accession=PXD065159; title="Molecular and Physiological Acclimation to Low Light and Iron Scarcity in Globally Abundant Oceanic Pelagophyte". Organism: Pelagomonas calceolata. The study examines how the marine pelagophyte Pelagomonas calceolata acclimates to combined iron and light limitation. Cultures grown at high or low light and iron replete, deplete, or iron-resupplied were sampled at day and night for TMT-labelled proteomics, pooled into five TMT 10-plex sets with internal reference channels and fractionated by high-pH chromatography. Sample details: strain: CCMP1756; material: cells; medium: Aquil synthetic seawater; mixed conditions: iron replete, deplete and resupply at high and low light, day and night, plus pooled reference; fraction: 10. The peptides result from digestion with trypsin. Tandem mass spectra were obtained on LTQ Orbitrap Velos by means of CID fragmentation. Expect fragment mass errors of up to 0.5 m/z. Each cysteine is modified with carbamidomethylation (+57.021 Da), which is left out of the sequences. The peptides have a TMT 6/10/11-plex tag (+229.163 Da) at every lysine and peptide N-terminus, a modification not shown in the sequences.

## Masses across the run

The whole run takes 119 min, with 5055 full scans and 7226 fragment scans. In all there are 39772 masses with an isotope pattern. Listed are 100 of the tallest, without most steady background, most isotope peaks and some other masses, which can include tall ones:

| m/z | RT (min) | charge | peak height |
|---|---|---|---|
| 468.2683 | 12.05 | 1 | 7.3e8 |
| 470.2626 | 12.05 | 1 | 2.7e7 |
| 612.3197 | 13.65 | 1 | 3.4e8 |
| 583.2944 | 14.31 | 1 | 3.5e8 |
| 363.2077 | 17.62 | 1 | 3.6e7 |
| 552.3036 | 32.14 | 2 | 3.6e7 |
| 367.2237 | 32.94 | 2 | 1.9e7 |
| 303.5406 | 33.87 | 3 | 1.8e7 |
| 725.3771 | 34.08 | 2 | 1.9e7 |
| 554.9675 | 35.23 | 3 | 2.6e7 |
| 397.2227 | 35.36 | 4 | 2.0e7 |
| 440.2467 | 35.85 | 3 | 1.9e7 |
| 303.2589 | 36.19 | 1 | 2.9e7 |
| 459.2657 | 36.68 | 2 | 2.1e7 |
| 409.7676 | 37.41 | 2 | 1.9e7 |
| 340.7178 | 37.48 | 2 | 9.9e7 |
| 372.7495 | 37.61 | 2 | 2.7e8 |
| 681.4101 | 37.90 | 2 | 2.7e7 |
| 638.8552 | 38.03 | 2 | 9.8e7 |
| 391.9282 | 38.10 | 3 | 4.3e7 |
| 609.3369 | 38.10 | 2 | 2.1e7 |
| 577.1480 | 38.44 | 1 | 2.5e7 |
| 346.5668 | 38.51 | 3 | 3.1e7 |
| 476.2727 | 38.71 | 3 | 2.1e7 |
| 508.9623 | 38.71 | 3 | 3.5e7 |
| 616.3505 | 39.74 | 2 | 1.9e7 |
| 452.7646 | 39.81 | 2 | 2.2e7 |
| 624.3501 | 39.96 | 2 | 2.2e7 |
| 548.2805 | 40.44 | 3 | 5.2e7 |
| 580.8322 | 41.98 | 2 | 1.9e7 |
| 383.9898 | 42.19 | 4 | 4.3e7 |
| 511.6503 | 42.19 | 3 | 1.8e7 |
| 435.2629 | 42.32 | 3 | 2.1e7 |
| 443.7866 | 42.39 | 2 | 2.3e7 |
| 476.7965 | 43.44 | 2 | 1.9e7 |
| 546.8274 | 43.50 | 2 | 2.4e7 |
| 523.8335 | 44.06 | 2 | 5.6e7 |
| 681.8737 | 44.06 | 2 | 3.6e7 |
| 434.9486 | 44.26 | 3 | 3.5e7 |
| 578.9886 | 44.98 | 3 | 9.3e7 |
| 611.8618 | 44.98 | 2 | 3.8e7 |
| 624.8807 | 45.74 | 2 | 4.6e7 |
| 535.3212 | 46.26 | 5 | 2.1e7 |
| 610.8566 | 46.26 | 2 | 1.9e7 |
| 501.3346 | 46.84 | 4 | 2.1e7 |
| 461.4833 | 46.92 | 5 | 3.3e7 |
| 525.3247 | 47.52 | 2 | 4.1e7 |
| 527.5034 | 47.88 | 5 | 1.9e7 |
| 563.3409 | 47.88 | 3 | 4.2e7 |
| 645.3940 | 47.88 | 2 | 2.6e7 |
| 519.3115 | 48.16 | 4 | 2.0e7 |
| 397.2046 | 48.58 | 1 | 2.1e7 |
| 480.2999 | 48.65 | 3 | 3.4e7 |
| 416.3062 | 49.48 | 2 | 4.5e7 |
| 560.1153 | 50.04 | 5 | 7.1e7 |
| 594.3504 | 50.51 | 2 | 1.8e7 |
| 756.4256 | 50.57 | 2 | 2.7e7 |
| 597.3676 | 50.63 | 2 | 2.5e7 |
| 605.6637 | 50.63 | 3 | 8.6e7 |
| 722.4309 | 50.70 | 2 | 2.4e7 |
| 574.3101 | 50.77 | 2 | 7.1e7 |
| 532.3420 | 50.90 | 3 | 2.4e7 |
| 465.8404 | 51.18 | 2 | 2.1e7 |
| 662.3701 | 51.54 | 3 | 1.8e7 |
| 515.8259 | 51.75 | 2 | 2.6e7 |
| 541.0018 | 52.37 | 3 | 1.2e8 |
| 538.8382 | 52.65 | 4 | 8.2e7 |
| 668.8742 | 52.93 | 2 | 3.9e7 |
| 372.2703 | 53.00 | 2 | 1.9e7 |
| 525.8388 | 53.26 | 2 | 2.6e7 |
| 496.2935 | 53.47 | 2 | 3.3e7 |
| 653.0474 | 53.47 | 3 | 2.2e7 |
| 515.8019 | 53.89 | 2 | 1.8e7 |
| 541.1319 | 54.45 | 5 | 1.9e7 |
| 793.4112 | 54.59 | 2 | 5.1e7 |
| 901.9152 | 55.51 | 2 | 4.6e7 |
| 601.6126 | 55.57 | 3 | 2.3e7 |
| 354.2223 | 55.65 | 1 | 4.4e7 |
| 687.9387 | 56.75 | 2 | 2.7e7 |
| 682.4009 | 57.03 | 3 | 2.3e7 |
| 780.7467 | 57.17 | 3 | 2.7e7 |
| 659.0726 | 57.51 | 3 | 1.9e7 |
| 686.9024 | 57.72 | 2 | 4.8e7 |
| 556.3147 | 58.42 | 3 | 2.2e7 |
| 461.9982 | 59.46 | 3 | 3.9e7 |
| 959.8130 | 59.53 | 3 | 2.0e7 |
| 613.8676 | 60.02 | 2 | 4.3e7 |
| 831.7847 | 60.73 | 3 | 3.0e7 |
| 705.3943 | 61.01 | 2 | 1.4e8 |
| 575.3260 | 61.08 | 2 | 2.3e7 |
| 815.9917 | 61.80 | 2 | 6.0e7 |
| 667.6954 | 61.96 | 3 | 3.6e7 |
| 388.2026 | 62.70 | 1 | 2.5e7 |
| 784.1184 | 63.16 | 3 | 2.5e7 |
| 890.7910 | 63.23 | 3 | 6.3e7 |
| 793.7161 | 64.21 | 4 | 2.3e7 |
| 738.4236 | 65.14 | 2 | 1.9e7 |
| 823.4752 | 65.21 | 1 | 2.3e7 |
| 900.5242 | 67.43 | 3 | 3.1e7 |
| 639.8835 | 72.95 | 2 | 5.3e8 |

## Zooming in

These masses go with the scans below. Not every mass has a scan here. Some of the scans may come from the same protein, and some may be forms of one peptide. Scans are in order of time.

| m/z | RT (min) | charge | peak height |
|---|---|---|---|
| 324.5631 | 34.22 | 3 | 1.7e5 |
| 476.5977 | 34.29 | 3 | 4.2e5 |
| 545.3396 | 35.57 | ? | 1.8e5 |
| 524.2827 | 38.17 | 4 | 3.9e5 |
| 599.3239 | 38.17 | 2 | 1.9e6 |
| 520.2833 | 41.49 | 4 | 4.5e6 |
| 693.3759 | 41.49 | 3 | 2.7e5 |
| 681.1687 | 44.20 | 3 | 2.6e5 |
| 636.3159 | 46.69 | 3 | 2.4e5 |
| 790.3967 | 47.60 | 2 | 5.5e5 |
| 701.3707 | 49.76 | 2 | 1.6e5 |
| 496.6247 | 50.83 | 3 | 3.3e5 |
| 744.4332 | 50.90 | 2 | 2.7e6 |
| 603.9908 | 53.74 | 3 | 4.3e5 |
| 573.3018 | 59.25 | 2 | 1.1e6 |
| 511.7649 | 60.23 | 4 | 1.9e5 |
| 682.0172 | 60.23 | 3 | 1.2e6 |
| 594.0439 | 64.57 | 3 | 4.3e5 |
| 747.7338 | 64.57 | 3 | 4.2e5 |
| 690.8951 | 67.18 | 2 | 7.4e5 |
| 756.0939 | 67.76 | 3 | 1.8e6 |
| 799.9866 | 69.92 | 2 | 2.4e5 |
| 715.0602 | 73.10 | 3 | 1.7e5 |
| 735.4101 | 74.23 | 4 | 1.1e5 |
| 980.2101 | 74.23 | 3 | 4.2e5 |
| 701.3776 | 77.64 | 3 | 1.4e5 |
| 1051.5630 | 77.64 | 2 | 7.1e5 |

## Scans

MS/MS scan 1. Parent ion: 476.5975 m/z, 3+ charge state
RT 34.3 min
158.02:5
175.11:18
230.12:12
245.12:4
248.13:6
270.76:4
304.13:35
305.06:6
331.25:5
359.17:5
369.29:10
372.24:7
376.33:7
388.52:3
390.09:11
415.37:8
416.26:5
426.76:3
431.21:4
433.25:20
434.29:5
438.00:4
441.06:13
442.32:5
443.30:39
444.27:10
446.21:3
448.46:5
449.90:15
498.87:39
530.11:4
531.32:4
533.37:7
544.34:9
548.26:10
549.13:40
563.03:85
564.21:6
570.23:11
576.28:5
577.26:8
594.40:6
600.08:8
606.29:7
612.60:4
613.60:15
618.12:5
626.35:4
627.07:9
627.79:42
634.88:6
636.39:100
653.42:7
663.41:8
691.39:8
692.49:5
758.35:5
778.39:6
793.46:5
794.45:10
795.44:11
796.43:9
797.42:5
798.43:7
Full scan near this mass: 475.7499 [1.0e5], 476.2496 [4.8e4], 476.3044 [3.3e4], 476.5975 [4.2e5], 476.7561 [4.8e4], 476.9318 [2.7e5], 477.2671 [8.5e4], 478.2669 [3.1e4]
Fragment annotation:
| m/z | ion |
|---|---|
| 175.11 | y1 |
| 304.13 | y2 |
| 433.25 | y3 |
| 548.26 | y4 |
| 372.24 | b2 |
| 443.30 | b3 |
| 653.42 | b5 |
| 441.06 | b7^2 |
| 563.03 | b9^2 |
| 627.79 | b10^2 |
| 434.29 | y3 iso1 |
| 444.27 | b3 iso1 |
Putative peptide: AAAPLARDEER - almost certain
Source protein: Palmitoyltransferase (PCAL00307_LOCUS5648, A0A7S4E561)

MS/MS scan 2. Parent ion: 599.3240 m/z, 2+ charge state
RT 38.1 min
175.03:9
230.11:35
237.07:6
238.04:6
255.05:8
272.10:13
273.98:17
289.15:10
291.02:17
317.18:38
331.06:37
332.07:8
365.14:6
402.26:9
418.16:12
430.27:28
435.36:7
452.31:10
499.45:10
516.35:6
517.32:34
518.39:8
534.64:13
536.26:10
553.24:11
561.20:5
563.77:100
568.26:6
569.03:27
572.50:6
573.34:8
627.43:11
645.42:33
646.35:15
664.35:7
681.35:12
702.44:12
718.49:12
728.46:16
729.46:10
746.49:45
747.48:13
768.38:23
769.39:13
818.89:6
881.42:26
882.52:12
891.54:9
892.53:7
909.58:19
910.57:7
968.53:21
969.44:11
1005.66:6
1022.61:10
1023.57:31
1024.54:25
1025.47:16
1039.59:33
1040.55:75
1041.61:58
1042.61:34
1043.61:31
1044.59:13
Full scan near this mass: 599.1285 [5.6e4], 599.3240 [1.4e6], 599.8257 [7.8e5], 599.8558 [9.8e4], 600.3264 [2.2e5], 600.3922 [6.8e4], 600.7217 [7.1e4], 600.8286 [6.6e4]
Fragment annotation:
| m/z | ion |
|---|---|
| 175.03 | y1 |
| 289.15 | y2 |
| 452.31 | y3 |
| 553.24 | y4 |
| 681.35 | y5 |
| 768.38 | y6 |
| 881.42 | y7 |
| 317.18 | b1 |
| 430.27 | b2 |
| 517.32 | b3 |
| 645.42 | b4 |
| 746.49 | b5 |
| 909.58 | b6 |
| 1023.57 | b7 |
| 435.36 | y3-NH3 |
| 536.26 | y4-NH3 |
| 664.35 | y5-NH3 |
| 627.43 | b4-H2O |
| 728.46 | b5-H2O |
| 891.54 | b6-H2O |
| 1005.66 | b7-H2O |
| 402.26 | a2 |
| 718.49 | a5 |
| 518.39 | b3 iso1 |
| 646.35 | b4 iso1 |
| 747.48 | b5 iso1 |
| 769.39 | y6 iso1 |
| 882.52 | y7 iso1 |
| 910.57 | b6 iso1 |
| 1024.54 | b7 iso1 |
Putative peptide: SLSQTYNR - almost certain
Source protein: ATP synthase gamma chain, chloroplastic (PECAL_2P14720, A0A8J2SDI0)

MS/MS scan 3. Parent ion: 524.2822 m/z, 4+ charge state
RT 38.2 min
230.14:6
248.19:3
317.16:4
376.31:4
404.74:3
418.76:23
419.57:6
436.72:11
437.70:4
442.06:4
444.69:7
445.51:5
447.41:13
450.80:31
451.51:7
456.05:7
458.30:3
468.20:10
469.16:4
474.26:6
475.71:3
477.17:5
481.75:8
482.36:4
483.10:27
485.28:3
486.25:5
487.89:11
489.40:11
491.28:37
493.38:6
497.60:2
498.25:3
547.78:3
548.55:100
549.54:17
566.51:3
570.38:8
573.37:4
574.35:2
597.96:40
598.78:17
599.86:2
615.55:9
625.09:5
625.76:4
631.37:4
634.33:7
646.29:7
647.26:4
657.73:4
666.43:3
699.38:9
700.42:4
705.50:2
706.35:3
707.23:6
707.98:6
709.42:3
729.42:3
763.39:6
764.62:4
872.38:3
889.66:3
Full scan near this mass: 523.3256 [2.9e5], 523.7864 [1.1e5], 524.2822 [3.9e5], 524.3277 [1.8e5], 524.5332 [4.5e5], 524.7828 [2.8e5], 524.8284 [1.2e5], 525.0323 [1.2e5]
Fragment annotation:
| m/z | ion |
|---|---|
| 376.31 | y1 |
| 447.41 | y3^2 |
| 483.10 | y4^2 |
| 548.55 | y5^2 |
| 597.96 | y6^2 |
| 487.89 | y8^3 |
| 634.33 | b4 |
| 763.39 | b5 |
| 450.80 | b6^2 |
| 491.28 | b7-H2O^2 |
Putative peptide: AM[+15.9949]GEEHVMACKK - almost certain
Source protein: Eukaryotic translation initiation factor 5A (PECAL_3P04850, A0A8J2SNG6)

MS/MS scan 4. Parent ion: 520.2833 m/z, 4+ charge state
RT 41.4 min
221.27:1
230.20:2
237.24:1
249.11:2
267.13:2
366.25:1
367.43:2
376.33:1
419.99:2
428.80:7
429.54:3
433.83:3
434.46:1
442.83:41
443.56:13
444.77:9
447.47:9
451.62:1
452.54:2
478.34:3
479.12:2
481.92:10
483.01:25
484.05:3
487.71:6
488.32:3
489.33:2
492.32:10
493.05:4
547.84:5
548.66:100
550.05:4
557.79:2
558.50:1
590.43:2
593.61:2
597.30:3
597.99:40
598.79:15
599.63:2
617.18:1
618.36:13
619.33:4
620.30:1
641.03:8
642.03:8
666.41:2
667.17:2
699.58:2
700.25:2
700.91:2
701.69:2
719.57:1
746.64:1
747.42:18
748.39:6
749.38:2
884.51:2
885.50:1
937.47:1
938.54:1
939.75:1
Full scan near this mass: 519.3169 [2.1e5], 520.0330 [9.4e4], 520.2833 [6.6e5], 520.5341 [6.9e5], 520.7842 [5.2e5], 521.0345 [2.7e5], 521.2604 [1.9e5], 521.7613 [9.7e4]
Relative to scan 3, the neutral mass is about 16.00 Da lighter. Recurring here: that scan's y3^2, y4^2, y6^2 and y8^3. Moved by the same mass, divided by the ion's charge: that scan's b4 to 618.36, b5 to 747.42, b6^2 to 442.83.
Fragment annotation:
| m/z | ion |
|---|---|
| 447.47 | y3^2 |
| 483.01 | y4^2 |
| 597.99 | y6^2 |
| 487.71 | y8^3 |
| 618.36 | b4 |
| 747.42 | b5 |
| 442.83 | b6^2 |
| 492.32 | b7^2 |
| 433.83 | b6-H2O^2 |
| 548.66 | y5^2 or b8-H2O^2 |
| 619.33 | b4 iso1 |
| 748.39 | b5 iso1 |
Putative peptide: AMGEEHVMACKK - almost certain
Source protein: Eukaryotic translation initiation factor 5A (PECAL_3P04850, A0A8J2SNG6)

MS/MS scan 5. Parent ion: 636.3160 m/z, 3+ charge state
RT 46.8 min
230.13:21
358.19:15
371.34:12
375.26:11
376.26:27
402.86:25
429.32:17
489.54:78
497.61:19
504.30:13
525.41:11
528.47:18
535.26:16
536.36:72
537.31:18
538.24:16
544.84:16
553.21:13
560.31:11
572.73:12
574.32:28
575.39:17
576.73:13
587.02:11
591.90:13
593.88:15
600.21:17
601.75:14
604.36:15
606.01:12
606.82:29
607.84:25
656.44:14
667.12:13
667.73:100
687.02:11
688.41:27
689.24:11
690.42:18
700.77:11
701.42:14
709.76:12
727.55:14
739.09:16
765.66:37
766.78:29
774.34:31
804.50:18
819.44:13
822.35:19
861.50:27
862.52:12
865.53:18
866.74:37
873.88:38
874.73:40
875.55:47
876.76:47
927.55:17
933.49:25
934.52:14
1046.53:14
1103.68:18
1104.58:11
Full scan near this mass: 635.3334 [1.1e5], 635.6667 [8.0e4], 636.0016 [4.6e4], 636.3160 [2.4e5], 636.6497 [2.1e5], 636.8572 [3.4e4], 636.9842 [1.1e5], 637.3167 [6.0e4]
Fragment annotation: no assignments
Putative peptide: no confident match

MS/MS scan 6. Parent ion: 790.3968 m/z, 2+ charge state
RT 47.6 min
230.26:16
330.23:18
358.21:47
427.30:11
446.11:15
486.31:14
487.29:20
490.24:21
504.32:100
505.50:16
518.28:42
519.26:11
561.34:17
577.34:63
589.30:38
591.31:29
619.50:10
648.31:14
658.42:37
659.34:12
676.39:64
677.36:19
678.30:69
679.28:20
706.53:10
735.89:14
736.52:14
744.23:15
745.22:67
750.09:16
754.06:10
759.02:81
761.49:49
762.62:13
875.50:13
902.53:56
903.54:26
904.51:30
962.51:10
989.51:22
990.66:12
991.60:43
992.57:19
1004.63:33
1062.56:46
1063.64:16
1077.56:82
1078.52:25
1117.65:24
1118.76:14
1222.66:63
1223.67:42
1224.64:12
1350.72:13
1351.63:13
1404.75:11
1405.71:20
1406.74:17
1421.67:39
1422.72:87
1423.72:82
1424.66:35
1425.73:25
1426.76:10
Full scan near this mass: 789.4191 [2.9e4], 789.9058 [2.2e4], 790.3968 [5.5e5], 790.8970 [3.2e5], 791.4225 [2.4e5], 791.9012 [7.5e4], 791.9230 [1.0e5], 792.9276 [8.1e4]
Fragment annotation:
| m/z | ion |
|---|---|
| 591.31 | y6 |
| 678.30 | y7 |
| 904.51 | y9 |
| 991.60 | y10 |
| 1062.56 | y11 |
| 1222.66 | y12 |
| 358.21 | b1 |
| 518.28 | b2 |
| 589.30 | b3 |
| 676.39 | b4 |
| 902.53 | b6 |
| 989.51 | b7 |
| 1117.65 | b9 |
| 1405.71 | b12 |
| 487.29 | y10-H2O^2 |
| 658.42 | b4-H2O |
| 330.23 | a1 |
| 490.24 | a2 |
| 561.34 | a3 |
| 648.31 | a4 |
| 761.49 | a5 |
| 519.26 | b2 iso1 |
| 677.36 | b4 iso1 |
| 679.28 | y7 iso1 |
| 903.54 | b6 iso1 |
| 990.66 | b7 iso1 |
| 992.57 | y10 iso1 |
| 1063.64 | y11 iso1 |
| 1118.76 | b9 iso1 |
| 1223.67 | y12 iso1 |
| 1406.74 | b12 iso1 |
Putative peptide: QCASLLSGACGAR - almost certain
Source protein: Histidine kinase (PECAL_1P21710, A0A8J2SC47)

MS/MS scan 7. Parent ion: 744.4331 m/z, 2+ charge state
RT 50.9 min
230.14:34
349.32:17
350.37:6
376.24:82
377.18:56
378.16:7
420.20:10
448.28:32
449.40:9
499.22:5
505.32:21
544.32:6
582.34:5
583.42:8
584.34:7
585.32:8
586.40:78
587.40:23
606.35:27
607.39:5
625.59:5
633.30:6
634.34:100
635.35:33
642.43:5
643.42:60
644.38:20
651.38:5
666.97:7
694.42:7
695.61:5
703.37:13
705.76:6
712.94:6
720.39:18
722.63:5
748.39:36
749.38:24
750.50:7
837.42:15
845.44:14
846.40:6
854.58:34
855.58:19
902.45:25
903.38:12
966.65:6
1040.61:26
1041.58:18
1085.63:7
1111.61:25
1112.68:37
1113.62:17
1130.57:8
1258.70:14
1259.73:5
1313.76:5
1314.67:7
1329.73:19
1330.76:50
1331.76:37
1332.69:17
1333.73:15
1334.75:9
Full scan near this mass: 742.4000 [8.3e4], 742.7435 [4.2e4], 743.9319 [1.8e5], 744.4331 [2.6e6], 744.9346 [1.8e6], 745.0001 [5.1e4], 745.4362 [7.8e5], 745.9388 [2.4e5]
Fragment annotation:
| m/z | ion |
|---|---|
| 376.24 | y1 |
| 586.40 | y3 |
| 643.42 | y4 |
| 854.58 | y6 |
| 1040.61 | y8 |
| 1111.61 | y9 |
| 448.28 | b2 |
| 505.32 | b3 |
| 634.34 | b4 |
| 748.39 | b5 |
| 845.44 | b6 |
| 902.45 | b7 |
| 1112.68 | b9 |
| 837.42 | y6-NH3 |
| 966.65 | y7-NH3 |
| 349.32 | a1 |
| 420.20 | a2 |
| 606.35 | a4 |
| 720.39 | a5 |
| 449.40 | b2 iso1 |
| 587.40 | y3 iso1 |
| 635.35 | b4 iso1 |
| 644.38 | y4 iso1 |
| 846.40 | b6 iso1 |
| 855.58 | y6 iso1 |
| 903.38 | b7 iso1 |
| 1041.58 | y8 iso1 |
| 1113.62 | b9 iso1 |
Putative peptide: FAGENPGPIK - almost certain
Source protein: Ammonium transporter (PCAL00307_LOCUS5543, A0A7S4E4R3)

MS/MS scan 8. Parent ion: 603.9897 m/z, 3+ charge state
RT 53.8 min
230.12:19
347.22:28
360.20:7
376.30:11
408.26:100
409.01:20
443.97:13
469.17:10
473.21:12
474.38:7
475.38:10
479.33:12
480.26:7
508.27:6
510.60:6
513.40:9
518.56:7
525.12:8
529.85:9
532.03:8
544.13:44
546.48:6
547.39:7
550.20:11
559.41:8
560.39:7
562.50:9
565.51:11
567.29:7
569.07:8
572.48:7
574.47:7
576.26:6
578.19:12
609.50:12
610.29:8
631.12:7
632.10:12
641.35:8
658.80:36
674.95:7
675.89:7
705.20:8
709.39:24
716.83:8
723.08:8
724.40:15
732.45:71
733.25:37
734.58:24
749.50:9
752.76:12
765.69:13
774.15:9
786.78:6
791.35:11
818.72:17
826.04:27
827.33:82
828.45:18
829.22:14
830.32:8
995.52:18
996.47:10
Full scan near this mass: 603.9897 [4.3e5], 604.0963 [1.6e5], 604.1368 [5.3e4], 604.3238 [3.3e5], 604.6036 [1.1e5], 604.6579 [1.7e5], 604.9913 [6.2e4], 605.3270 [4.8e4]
Fragment annotation:
| m/z | ion |
|---|---|
| 347.22 | y3 |
| 724.40 | y6 |
| 995.52 | y9 |
| 734.58 | y11^2 |
| 408.26 | b3^2 |
| 443.97 | b4^2 |
| 479.33 | b5^2 |
| 544.13 | b6^2 |
| 609.50 | b7^2 |
| 674.95 | b8^2 |
| 732.45 | b9^2 |
| 818.72 | b11^2 |
| 576.26 | y5-NH3 |
| 774.15 | b10-H2O^2 |
| 996.47 | y9 iso1 |
Putative peptide: IKDAAEMMDTAR - highly likely
Source protein: Uncharacterized protein (PECAL_2P27690, A0A8J2WXC6)

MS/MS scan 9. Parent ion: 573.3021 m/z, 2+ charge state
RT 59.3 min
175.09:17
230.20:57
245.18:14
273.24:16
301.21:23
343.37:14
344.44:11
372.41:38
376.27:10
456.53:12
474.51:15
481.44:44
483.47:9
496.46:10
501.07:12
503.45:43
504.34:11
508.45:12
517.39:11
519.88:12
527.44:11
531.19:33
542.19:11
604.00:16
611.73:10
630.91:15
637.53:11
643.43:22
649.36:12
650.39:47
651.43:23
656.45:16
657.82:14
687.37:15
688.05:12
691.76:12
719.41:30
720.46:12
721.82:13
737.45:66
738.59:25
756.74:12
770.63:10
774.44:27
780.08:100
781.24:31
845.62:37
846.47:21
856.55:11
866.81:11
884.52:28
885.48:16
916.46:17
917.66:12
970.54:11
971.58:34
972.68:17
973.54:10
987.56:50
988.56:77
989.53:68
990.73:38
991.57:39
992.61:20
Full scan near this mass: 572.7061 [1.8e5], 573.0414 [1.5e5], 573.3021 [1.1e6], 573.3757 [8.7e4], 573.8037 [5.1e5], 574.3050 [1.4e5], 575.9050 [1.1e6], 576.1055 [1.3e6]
Fragment annotation:
| m/z | ion |
|---|---|
| 175.09 | y1 |
| 496.46 | y4 |
| 643.43 | y5 |
| 774.44 | y6 |
| 845.62 | y7 |
| 301.21 | b1 |
| 372.41 | b2 |
| 503.45 | b3 |
| 650.39 | b4 |
| 737.45 | b5 |
| 884.52 | b6 |
| 971.58 | b7 |
| 245.18 | y2-NH3 |
| 719.41 | b5-H2O |
| 273.24 | a1 |
| 856.55 | a6 |
| 504.34 | b3 iso1 |
| 651.43 | b4 iso1 |
| 720.46 | b5-H2O iso1 |
| 738.59 | b5 iso1 |
| 846.47 | y7 iso1 |
| 885.48 | b6 iso1 |
| 972.68 | b7 iso1 |
Putative peptide: AAMFSFSR - almost certain
Source protein: Carbamoyl-phosphate synthase (glutamine-hydrolyzing) (PECAL_3P22990, A0A8J2SSL2)

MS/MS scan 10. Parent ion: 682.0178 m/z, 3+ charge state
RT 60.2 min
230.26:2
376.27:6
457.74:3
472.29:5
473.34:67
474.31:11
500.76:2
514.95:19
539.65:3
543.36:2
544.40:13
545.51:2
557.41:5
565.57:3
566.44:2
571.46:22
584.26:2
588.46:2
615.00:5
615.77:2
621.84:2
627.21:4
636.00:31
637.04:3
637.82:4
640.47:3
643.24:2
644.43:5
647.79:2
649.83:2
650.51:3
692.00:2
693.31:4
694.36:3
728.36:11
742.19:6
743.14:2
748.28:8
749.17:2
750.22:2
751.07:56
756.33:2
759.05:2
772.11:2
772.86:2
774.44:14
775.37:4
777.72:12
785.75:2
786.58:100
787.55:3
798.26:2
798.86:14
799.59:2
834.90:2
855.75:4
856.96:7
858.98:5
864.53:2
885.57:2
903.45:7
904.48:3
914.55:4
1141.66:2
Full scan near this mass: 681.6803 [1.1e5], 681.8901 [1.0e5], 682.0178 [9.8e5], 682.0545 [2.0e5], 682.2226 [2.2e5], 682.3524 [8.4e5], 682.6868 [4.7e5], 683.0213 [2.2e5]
Fragment annotation:
| m/z | ion |
|---|---|
| 376.27 | y1 |
| 473.34 | y2 |
| 544.40 | y3 |
| 774.44 | y5 |
| 903.45 | y6 |
| 799.59 | b5 |
| 914.55 | b6 |
| 457.74 | b6^2 |
| 514.95 | b7^2 |
| 1141.66 | b8 |
| 571.46 | b8^2 |
| 636.00 | b9^2 |
| 693.31 | b10^2 |
| 751.07 | b11^2 |
| 786.58 | b12^2 |
| 756.33 | y5-H2O |
| 777.72 | b12-H2O^2 or b12-NH3^2 |
| 474.31 | y2 iso1 |
| 545.51 | y3 iso1 |
| 775.37 | y5 iso1 |
| 904.48 | y6 iso1 |
Putative peptide: HGDFLDNLEDDAPK - almost certain
Source protein: Radial spoke head protein 9 homolog (PECAL_1P22860, A0A8J2S5R2)

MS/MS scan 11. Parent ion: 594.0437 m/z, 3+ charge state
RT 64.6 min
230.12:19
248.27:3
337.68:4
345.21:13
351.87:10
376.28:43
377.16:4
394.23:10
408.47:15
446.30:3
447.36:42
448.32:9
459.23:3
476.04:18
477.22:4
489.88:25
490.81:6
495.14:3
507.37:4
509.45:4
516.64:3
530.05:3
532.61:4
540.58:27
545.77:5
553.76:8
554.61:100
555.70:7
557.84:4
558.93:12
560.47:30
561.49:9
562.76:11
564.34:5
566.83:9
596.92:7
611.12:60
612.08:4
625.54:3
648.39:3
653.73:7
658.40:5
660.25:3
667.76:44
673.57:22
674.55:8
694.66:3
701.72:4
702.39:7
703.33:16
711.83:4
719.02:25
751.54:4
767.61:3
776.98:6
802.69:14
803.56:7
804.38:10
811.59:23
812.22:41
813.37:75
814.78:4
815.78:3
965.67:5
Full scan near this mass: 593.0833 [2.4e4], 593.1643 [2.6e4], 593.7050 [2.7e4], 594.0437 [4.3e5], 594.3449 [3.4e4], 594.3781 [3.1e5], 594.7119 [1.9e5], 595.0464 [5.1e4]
Fragment annotation:
| m/z | ion |
|---|---|
| 376.28 | y1 |
| 447.36 | y2 |
| 560.47 | y3 |
| 673.57 | y4 |
| 802.69 | y5 |
| 965.67 | y6 |
| 345.21 | b1 |
| 351.87 | b2^2 |
| 408.47 | b3^2 |
| 489.88 | b4^2 |
| 554.61 | b5^2 |
| 611.12 | b6^2 |
| 667.76 | b7^2 |
| 703.33 | b8^2 |
| 377.16 | y1 iso1 |
| 448.32 | y2 iso1 |
| 561.49 | y3 iso1 |
| 803.56 | y5 iso1 |
Putative peptide: DKLYELLAK - almost certain
Source protein: AAA+ ATPase domain-containing protein (PECAL_3P07160, A0A8J2WW47)

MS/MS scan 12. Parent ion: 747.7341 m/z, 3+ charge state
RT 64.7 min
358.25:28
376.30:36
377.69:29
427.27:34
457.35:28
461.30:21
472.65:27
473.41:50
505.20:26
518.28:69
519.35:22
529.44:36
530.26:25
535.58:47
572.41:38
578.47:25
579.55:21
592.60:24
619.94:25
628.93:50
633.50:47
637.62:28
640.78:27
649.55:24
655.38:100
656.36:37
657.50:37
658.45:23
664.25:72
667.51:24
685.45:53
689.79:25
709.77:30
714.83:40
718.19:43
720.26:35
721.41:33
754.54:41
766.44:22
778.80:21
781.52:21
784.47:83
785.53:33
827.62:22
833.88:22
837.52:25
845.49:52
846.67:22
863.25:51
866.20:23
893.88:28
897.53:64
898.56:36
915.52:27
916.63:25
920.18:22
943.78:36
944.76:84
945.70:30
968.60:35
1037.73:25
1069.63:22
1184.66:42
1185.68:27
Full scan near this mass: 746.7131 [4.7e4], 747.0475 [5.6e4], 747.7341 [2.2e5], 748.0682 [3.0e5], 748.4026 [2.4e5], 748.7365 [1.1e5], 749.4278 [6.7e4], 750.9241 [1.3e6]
Fragment annotation:
| m/z | ion |
|---|---|
| 461.30 | y5 |
| 518.28 | y6 |
| 655.38 | y7 |
| 784.47 | y8 |
| 897.53 | y9 |
| 968.60 | y10 |
| 1069.63 | y11 |
| 535.58 | y11^2 |
| 1184.66 | y12 |
| 649.55 | y13^2 |
| 778.80 | y15^2 |
| 572.41 | b4 |
| 685.45 | b5 |
| 845.49 | b6 |
| 637.62 | b10^2 |
| 766.44 | y8-H2O |
| 667.51 | b5-H2O |
| 827.62 | b6-H2O |
| 519.35 | y6 iso1 |
| 656.36 | y7 iso1 |
| 785.53 | y8 iso1 |
| 846.67 | b6 iso1 |
| 898.56 | y9 iso1 |
| 1185.68 | y12 iso1 |
Putative peptide: AIGTLCVIDTAIEHGGTGAR - almost certain
Source protein: Histidine kinase (PECAL_1P21710, A0A8J2SC47)

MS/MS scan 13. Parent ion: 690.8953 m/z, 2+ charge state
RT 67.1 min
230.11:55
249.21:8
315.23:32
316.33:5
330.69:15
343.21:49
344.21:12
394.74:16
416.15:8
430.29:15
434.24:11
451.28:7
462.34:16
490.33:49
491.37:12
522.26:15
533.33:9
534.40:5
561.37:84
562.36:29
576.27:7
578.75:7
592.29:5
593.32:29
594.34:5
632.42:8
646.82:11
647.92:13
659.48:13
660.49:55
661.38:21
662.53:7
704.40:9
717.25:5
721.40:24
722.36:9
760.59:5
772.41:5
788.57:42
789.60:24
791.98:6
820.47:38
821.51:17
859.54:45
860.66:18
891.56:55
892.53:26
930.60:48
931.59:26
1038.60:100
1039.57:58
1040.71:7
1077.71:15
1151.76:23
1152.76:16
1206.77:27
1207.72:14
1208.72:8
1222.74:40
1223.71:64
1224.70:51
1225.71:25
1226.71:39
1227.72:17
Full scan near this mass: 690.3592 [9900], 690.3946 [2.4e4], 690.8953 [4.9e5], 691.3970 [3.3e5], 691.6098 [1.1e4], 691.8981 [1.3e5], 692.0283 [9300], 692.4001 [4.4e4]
Fragment annotation:
| m/z | ion |
|---|---|
| 451.28 | y3 |
| 522.26 | y4 |
| 593.32 | y5 |
| 721.40 | y6 |
| 820.47 | y7 |
| 891.56 | y8 |
| 1038.60 | y9 |
| 343.21 | b1 |
| 490.33 | b2 |
| 561.37 | b3 |
| 660.49 | b4 |
| 788.57 | b5 |
| 859.54 | b6 |
| 930.60 | b7 |
| 1077.71 | b8 |
| 1206.77 | b9 |
| 434.24 | y3-NH3 |
| 576.27 | y5-NH3 |
| 704.40 | y6-NH3 |
| 315.23 | a1 |
| 462.34 | a2 |
| 533.33 | a3 |
| 632.42 | a4 |
| 760.59 | a5 |
| 491.37 | b2 iso1 |
| 562.36 | b3 iso1 |
| 594.34 | y5 iso1 |
| 661.38 | b4 iso1 |
| 722.36 | y6 iso1 |
| 789.60 | b5 iso1 |
| 821.51 | y7 iso1 |
| 860.66 | b6 iso1 |
| 892.53 | y8 iso1 |
| 931.59 | b7 iso1 |
| 1039.57 | y9 iso1 |
| 1207.72 | b9 iso1 |
Putative peptide: LFAVQAAFER - almost certain
Source protein: Carbamoyl-phosphate synthase (glutamine-hydrolyzing) (PECAL_3P22990, A0A8J2SSL2)

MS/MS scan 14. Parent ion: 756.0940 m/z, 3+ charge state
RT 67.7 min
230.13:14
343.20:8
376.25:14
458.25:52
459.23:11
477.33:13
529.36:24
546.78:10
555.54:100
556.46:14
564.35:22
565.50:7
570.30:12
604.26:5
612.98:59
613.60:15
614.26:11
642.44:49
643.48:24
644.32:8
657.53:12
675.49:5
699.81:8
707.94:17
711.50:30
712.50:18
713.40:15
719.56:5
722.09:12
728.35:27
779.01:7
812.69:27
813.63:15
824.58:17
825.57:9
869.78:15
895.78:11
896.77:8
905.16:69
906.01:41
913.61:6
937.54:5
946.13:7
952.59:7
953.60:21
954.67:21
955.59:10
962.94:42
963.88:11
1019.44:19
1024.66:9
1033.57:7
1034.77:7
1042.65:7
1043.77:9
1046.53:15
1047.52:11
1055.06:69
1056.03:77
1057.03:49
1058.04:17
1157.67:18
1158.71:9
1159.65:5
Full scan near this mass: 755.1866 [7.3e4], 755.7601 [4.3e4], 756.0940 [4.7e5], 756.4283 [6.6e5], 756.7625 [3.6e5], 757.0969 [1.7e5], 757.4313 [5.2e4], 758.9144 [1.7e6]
Fragment annotation:
| m/z | ion |
|---|---|
| 376.25 | y1 |
| 477.33 | y2 |
| 564.35 | y3 |
| 711.50 | y4 |
| 824.58 | y5 |
| 953.60 | y6 |
| 555.54 | y7^2 |
| 612.98 | y8^2 |
| 728.35 | y10^2 |
| 869.78 | y13^2 |
| 905.16 | y14^2 |
| 962.94 | y15^2 |
| 343.20 | b1 |
| 458.25 | b2 |
| 529.36 | b3 |
| 642.44 | b4 |
| 913.61 | b7 |
| 1042.65 | b8 |
| 1157.67 | b9 |
| 657.53 | b10^2 |
| 722.09 | b11^2 |
| 895.78 | b14^2 |
| 946.13 | b15^2 |
| 1024.66 | b8-H2O |
| 812.69 | b6 or y12^2 |
| 459.23 | b2 iso1 |
| 565.50 | y3 iso1 |
| 643.48 | b4 iso1 |
| 712.50 | y4 iso1 |
| 825.57 | y5 iso1 |
| 1158.71 | b9 iso1 |
Putative peptide: IDAIVATEDREIFSTK - almost certain
Source protein: Carbamoyl-phosphate synthase (glutamine-hydrolyzing) (PECAL_3P22990, A0A8J2SSL2)

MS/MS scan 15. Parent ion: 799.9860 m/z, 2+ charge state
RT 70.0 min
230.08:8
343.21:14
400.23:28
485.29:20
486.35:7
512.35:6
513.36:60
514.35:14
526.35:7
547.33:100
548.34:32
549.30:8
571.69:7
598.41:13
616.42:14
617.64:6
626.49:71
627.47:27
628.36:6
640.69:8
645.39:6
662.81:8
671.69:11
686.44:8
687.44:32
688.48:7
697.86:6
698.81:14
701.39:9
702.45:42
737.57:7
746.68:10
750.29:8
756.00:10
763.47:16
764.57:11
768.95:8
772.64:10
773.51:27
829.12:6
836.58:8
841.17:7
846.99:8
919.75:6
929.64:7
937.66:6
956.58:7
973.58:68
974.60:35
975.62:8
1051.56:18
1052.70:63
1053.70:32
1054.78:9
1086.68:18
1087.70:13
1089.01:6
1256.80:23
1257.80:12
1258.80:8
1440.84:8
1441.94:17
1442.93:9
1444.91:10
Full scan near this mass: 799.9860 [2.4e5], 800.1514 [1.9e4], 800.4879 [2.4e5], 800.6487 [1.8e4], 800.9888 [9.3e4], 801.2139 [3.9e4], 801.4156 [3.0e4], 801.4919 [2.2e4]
Fragment annotation:
| m/z | ion |
|---|---|
| 547.33 | y5 |
| 763.47 | y7 |
| 973.58 | y9 |
| 1086.68 | y10 |
| 1256.80 | y12 |
| 343.21 | b1 |
| 400.23 | b2 |
| 513.36 | b3 |
| 626.49 | b4 |
| 836.58 | b6 |
| 937.66 | b7 |
| 1052.70 | b8 |
| 645.39 | y6-NH3 |
| 956.58 | y9-NH3 |
| 919.75 | b7-H2O |
| 485.29 | a3 |
| 598.41 | a4 |
| 514.35 | b3 iso1 |
| 548.34 | y5 iso1 |
| 627.47 | b4 iso1 |
| 974.60 | y9 iso1 |
| 1053.70 | b8 iso1 |
| 1087.70 | y10 iso1 |
| 1257.80 | y12 iso1 |
Putative peptide: LGLLPLTDGTTLR - almost certain
Source protein: Uncharacterized protein (PECAL_4P13950, A0A8J2SJK4)

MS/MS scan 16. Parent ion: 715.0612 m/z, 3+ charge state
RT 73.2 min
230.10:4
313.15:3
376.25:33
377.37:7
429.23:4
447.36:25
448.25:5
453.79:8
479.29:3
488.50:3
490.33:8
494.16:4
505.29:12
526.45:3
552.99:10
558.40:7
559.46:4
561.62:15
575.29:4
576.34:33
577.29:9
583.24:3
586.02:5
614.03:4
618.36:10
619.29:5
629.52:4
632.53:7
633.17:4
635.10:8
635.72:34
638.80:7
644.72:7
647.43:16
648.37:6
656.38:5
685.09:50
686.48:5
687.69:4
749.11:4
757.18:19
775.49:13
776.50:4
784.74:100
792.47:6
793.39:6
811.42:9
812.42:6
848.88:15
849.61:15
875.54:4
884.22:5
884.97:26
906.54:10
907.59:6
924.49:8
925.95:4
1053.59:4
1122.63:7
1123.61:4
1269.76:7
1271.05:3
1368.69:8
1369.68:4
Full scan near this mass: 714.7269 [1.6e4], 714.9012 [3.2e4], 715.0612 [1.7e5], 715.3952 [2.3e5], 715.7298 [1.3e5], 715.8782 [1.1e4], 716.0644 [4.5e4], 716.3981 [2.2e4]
Fragment annotation:
| m/z | ion |
|---|---|
| 376.25 | y1 |
| 447.36 | y2 |
| 576.34 | y3 |
| 647.43 | y4 |
| 775.49 | y5 |
| 494.16 | b2 |
| 793.39 | b5 |
| 906.54 | b6 |
| 1122.63 | b8 |
| 561.62 | b8^2 |
| 1269.76 | b9 |
| 635.72 | b9^2 |
| 1368.69 | b10 |
| 685.09 | b10^2 |
| 749.11 | b11^2 |
| 784.74 | b12^2 |
| 848.88 | b13^2 |
| 558.40 | y3-H2O |
| 552.99 | b8-H2O^2 |
| 875.54 | b14-H2O^2 |
| 377.37 | y1 iso1 |
| 448.25 | y2 iso1 |
| 559.46 | y3-H2O iso1 |
| 577.29 | y3 iso1 |
| 648.37 | y4 iso1 |
| 776.50 | y5 iso1 |
| 907.59 | b6 iso1 |
| 1123.61 | b8 iso1 |
| 1369.68 | b10 iso1 |
Putative peptide: TYDALLSEFVQAEAK - almost certain
Source protein: Uncharacterized protein (PECAL_6P20890, A0A8J2SZA0)

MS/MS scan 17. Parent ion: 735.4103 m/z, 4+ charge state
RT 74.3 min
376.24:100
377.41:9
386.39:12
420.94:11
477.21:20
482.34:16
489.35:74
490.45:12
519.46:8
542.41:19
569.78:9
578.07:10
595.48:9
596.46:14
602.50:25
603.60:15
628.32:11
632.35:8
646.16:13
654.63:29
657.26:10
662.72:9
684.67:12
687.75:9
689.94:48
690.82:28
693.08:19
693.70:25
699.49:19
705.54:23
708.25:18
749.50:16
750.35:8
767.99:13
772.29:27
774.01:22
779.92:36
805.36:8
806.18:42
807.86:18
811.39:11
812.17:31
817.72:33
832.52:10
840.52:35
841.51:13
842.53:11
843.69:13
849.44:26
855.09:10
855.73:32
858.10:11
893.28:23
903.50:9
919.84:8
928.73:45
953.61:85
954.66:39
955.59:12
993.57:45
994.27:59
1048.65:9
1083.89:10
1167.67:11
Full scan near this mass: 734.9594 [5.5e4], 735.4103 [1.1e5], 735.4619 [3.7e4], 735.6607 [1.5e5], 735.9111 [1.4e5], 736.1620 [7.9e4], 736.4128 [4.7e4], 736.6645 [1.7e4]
Fragment annotation:
| m/z | ion |
|---|---|
| 376.24 | y1 |
| 489.35 | y2 |
| 602.50 | y3 |
| 1083.89 | y8 |
| 542.41 | y8^2 |
| 578.07 | y9^2 |
| 772.29 | y12^2 |
| 858.10 | y14^2 |
| 993.57 | y17^2 |
| 386.39 | b2 |
| 596.46 | b4 |
| 840.52 | b6 |
| 953.61 | b7 |
| 928.73 | b16^2 |
| 689.94 | b12-H2O^2 |
| 919.84 | b16-H2O^2 |
| 377.41 | y1 iso1 |
| 490.45 | y2 iso1 |
| 841.51 | b6 iso1 |
| 954.66 | b7 iso1 |
Putative peptide: GVPIEDIPSSTASDWAPAAIELLK - almost certain
Source protein: Carbamoyl-phosphate synthase (glutamine-hydrolyzing) (PECAL_3P22990, A0A8J2SSL2)

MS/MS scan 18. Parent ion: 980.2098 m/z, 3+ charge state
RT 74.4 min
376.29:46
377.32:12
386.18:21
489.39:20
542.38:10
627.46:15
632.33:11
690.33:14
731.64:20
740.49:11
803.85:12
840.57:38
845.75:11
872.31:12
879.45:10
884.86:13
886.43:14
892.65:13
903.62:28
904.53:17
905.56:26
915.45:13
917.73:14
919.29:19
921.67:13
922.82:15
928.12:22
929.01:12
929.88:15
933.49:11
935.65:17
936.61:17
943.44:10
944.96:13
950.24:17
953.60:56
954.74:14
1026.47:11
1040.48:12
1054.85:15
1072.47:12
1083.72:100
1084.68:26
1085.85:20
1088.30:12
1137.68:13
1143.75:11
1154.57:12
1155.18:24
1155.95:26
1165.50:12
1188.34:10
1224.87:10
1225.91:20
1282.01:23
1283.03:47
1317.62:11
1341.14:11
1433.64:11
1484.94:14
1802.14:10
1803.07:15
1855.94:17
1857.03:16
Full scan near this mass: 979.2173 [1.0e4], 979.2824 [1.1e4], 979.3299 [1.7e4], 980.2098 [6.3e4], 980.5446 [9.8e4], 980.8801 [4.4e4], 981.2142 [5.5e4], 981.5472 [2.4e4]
The same neutral mass as scan 17, in a different charge state and at about the same time. Recurring here: scan 17's b2, b6, b7, y1, y2, y8 and y8^2.
Fragment annotation:
| m/z | ion |
|---|---|
| 376.29 | y1 |
| 489.39 | y2 |
| 731.64 | y4 |
| 1083.72 | y8 |
| 542.38 | y8^2 |
| 1802.14 | y15 |
| 944.96 | y16^2 |
| 386.18 | b2 |
| 840.57 | b6 |
| 953.60 | b7 |
| 1137.68 | b9 |
| 1855.94 | b16 |
| 1225.91 | b22^2 |
| 935.65 | b7-H2O |
| 377.32 | y1 iso1 |
| 954.74 | b7 iso1 |
| 1084.68 | y8 iso1 |
| 1857.03 | b16 iso1 |
Putative peptide: GVPIEDIPSSTASDWAPAAIELLK - almost certain
Source protein: Carbamoyl-phosphate synthase (glutamine-hydrolyzing) (PECAL_3P22990, A0A8J2SSL2)

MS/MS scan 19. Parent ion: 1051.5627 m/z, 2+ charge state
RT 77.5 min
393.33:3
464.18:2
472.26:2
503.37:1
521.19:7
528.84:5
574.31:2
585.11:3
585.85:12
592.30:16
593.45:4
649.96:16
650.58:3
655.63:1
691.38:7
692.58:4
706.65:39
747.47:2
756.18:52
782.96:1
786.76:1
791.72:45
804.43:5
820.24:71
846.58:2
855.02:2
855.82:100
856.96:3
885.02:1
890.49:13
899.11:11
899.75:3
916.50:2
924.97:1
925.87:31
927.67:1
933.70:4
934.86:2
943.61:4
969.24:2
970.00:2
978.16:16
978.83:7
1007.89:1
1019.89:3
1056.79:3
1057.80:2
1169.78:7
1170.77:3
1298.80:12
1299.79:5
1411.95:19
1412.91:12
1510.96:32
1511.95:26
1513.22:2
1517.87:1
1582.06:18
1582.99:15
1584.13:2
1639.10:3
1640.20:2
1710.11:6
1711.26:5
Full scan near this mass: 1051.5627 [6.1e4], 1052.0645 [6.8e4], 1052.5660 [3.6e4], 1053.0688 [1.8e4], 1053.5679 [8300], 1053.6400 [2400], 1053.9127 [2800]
Fragment annotation:
| m/z | ion |
|---|---|
| 393.33 | y4 |
| 521.19 | y6 |
| 592.30 | y7 |
| 691.38 | y8 |
| 804.43 | y9 |
| 933.70 | y10 |
| 943.61 | b7 |
| 1056.79 | b8 |
| 1169.78 | b9 |
| 1298.80 | b10 |
| 1411.95 | b11 |
| 1510.96 | b12 |
| 1582.06 | b13 |
| 1639.10 | b14 |
| 1710.11 | b15 |
| 593.45 | y7 iso1 |
| 934.86 | y10 iso1 |
| 1057.80 | b8 iso1 |
| 1170.77 | b9 iso1 |
| 1299.79 | b10 iso1 |
| 1412.91 | b11 iso1 |
| 1511.95 | b12 iso1 |
| 1582.99 | b13 iso1 |
| 1640.20 | b14 iso1 |
| 1711.26 | b15 iso1 |
Putative peptide: QAGVTQEILEIVAGASASE - almost certain
Source protein: ATP synthase gamma chain, chloroplastic (PECAL_2P14720, A0A8J2SDI0)

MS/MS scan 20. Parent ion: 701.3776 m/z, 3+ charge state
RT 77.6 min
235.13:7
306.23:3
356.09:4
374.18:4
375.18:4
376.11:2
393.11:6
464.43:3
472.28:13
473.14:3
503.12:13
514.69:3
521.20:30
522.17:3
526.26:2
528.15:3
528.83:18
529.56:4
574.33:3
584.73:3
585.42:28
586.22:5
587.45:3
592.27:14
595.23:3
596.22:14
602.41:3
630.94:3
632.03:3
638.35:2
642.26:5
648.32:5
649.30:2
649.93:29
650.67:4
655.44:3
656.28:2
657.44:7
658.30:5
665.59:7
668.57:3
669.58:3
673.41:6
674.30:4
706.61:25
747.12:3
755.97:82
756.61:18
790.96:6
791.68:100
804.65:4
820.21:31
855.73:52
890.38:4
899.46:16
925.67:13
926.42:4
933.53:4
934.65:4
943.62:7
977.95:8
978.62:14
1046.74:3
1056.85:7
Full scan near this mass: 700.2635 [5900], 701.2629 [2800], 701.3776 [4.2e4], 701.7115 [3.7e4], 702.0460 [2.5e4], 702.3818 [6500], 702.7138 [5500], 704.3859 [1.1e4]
The same neutral mass as scan 19, in a different charge state and at about the same time. Shared peaks include that scan's b7, y4, y6, y7 and y10.
Fragment annotation:
| m/z | ion |
|---|---|
| 235.13 | y2 |
| 306.23 | y3 |
| 393.11 | y4 |
| 521.20 | y6 |
| 592.27 | y7 |
| 933.53 | y10 |
| 585.42 | b4 |
| 943.62 | b7 |
| 472.28 | b7^2 |
| 528.83 | b8^2 |
| 649.93 | b10^2 |
| 706.61 | b11^2 |
| 755.97 | b12^2 |
| 791.68 | b13^2 |
| 820.21 | b14^2 |
| 855.73 | b15^2 |
| 899.46 | b16^2 |
| 574.33 | y7-H2O |
| 925.67 | b17-H2O^2 or b7-H2O |
| 522.17 | y6 iso1 |
Putative peptide: QAGVTQEILEIVAGASASE - almost certain
Source protein: ATP synthase gamma chain, chloroplastic (PECAL_2P14720, A0A8J2SDI0)

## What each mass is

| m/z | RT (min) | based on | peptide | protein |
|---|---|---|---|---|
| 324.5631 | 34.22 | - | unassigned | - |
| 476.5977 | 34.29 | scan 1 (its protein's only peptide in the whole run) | AAAPLARDEER | Palmitoyltransferase (A0A7S4E561) (rests on one peptide) |
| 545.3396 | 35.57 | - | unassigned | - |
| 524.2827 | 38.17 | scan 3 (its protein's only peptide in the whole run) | AM[+15.9949]GEEHVMACKK | Eukaryotic translation initiation factor 5A (A0A8J2SNG6) (rests on one peptide) |
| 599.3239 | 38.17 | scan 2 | SLSQTYNR | ATP synthase gamma chain, chloroplastic (A0A8J2SDI0) |
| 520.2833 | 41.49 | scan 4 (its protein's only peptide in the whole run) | AMGEEHVMACKK | Eukaryotic translation initiation factor 5A (A0A8J2SNG6) (rests on one peptide) |
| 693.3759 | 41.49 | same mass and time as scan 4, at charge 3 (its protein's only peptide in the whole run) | AMGEEHVMACKK | Eukaryotic translation initiation factor 5A (A0A8J2SNG6) (rests on one peptide) |
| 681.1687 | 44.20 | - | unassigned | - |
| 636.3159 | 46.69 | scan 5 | unassigned | - |
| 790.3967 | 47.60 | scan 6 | QCASLLSGACGAR | Histidine kinase (A0A8J2SC47) |
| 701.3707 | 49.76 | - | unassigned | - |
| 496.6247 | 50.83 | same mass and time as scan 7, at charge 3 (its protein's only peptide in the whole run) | FAGENPGPIK | Ammonium transporter (A0A7S4E4R3) (rests on one peptide) |
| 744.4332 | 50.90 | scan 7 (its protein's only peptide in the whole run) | FAGENPGPIK | Ammonium transporter (A0A7S4E4R3) (rests on one peptide) |
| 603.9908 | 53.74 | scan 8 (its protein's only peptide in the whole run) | IKDAAEMMDTAR | Uncharacterized protein (A0A8J2WXC6) (rests on one peptide) |
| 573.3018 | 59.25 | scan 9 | AAMFSFSR | Carbamoyl-phosphate synthase (glutamine-hydrolyzing) (A0A8J2SSL2) |
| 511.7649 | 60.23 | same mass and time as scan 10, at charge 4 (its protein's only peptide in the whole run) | HGDFLDNLEDDAPK | Radial spoke head protein 9 homolog (A0A8J2S5R2) (rests on one peptide) |
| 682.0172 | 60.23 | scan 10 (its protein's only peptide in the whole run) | HGDFLDNLEDDAPK | Radial spoke head protein 9 homolog (A0A8J2S5R2) (rests on one peptide) |
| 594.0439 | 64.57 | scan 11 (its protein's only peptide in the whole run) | DKLYELLAK | AAA+ ATPase domain-containing protein (A0A8J2WW47) (rests on one peptide) |
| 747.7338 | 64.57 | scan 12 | AIGTLCVIDTAIEHGGTGAR | Histidine kinase (A0A8J2SC47) |
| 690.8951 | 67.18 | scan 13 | LFAVQAAFER | Carbamoyl-phosphate synthase (glutamine-hydrolyzing) (A0A8J2SSL2) |
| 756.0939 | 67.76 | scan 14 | IDAIVATEDREIFSTK | Carbamoyl-phosphate synthase (glutamine-hydrolyzing) (A0A8J2SSL2) |
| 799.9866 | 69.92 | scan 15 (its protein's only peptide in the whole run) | LGLLPLTDGTTLR | Uncharacterized protein (A0A8J2SJK4) (rests on one peptide) |
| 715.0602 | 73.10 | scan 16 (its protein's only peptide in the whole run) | TYDALLSEFVQAEAK | Uncharacterized protein (A0A8J2SZA0) (rests on one peptide) |
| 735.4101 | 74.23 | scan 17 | GVPIEDIPSSTASDWAPAAIELLK | Carbamoyl-phosphate synthase (glutamine-hydrolyzing) (A0A8J2SSL2) |
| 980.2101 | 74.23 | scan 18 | GVPIEDIPSSTASDWAPAAIELLK | Carbamoyl-phosphate synthase (glutamine-hydrolyzing) (A0A8J2SSL2) |
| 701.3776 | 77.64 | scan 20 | QAGVTQEILEIVAGASASE | ATP synthase gamma chain, chloroplastic (A0A8J2SDI0) |
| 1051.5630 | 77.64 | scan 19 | QAGVTQEILEIVAGASASE | ATP synthase gamma chain, chloroplastic (A0A8J2SDI0) |

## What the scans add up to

- Scans 2, 19 and 20: 2 peptides of ATP synthase gamma chain, chloroplastic (PECAL_2P14720, A0A8J2SDI0). These scans cover residues 317-324 and 327-345 of its 345 residues.
- Scans 6 and 12: 2 peptides of Histidine kinase (PECAL_1P21710, A0A8J2SC47). These scans cover residues 136-155 and 438-450 of its 650 residues.
- Scans 9, 13, 14, 17 and 18: 4 peptides of Carbamoyl-phosphate synthase (glutamine-hydrolyzing) (PECAL_3P22990, A0A8J2SSL2). These scans cover residues 566-581, 888-897, 1343-1350 and 1440-1463 of its 1545 residues.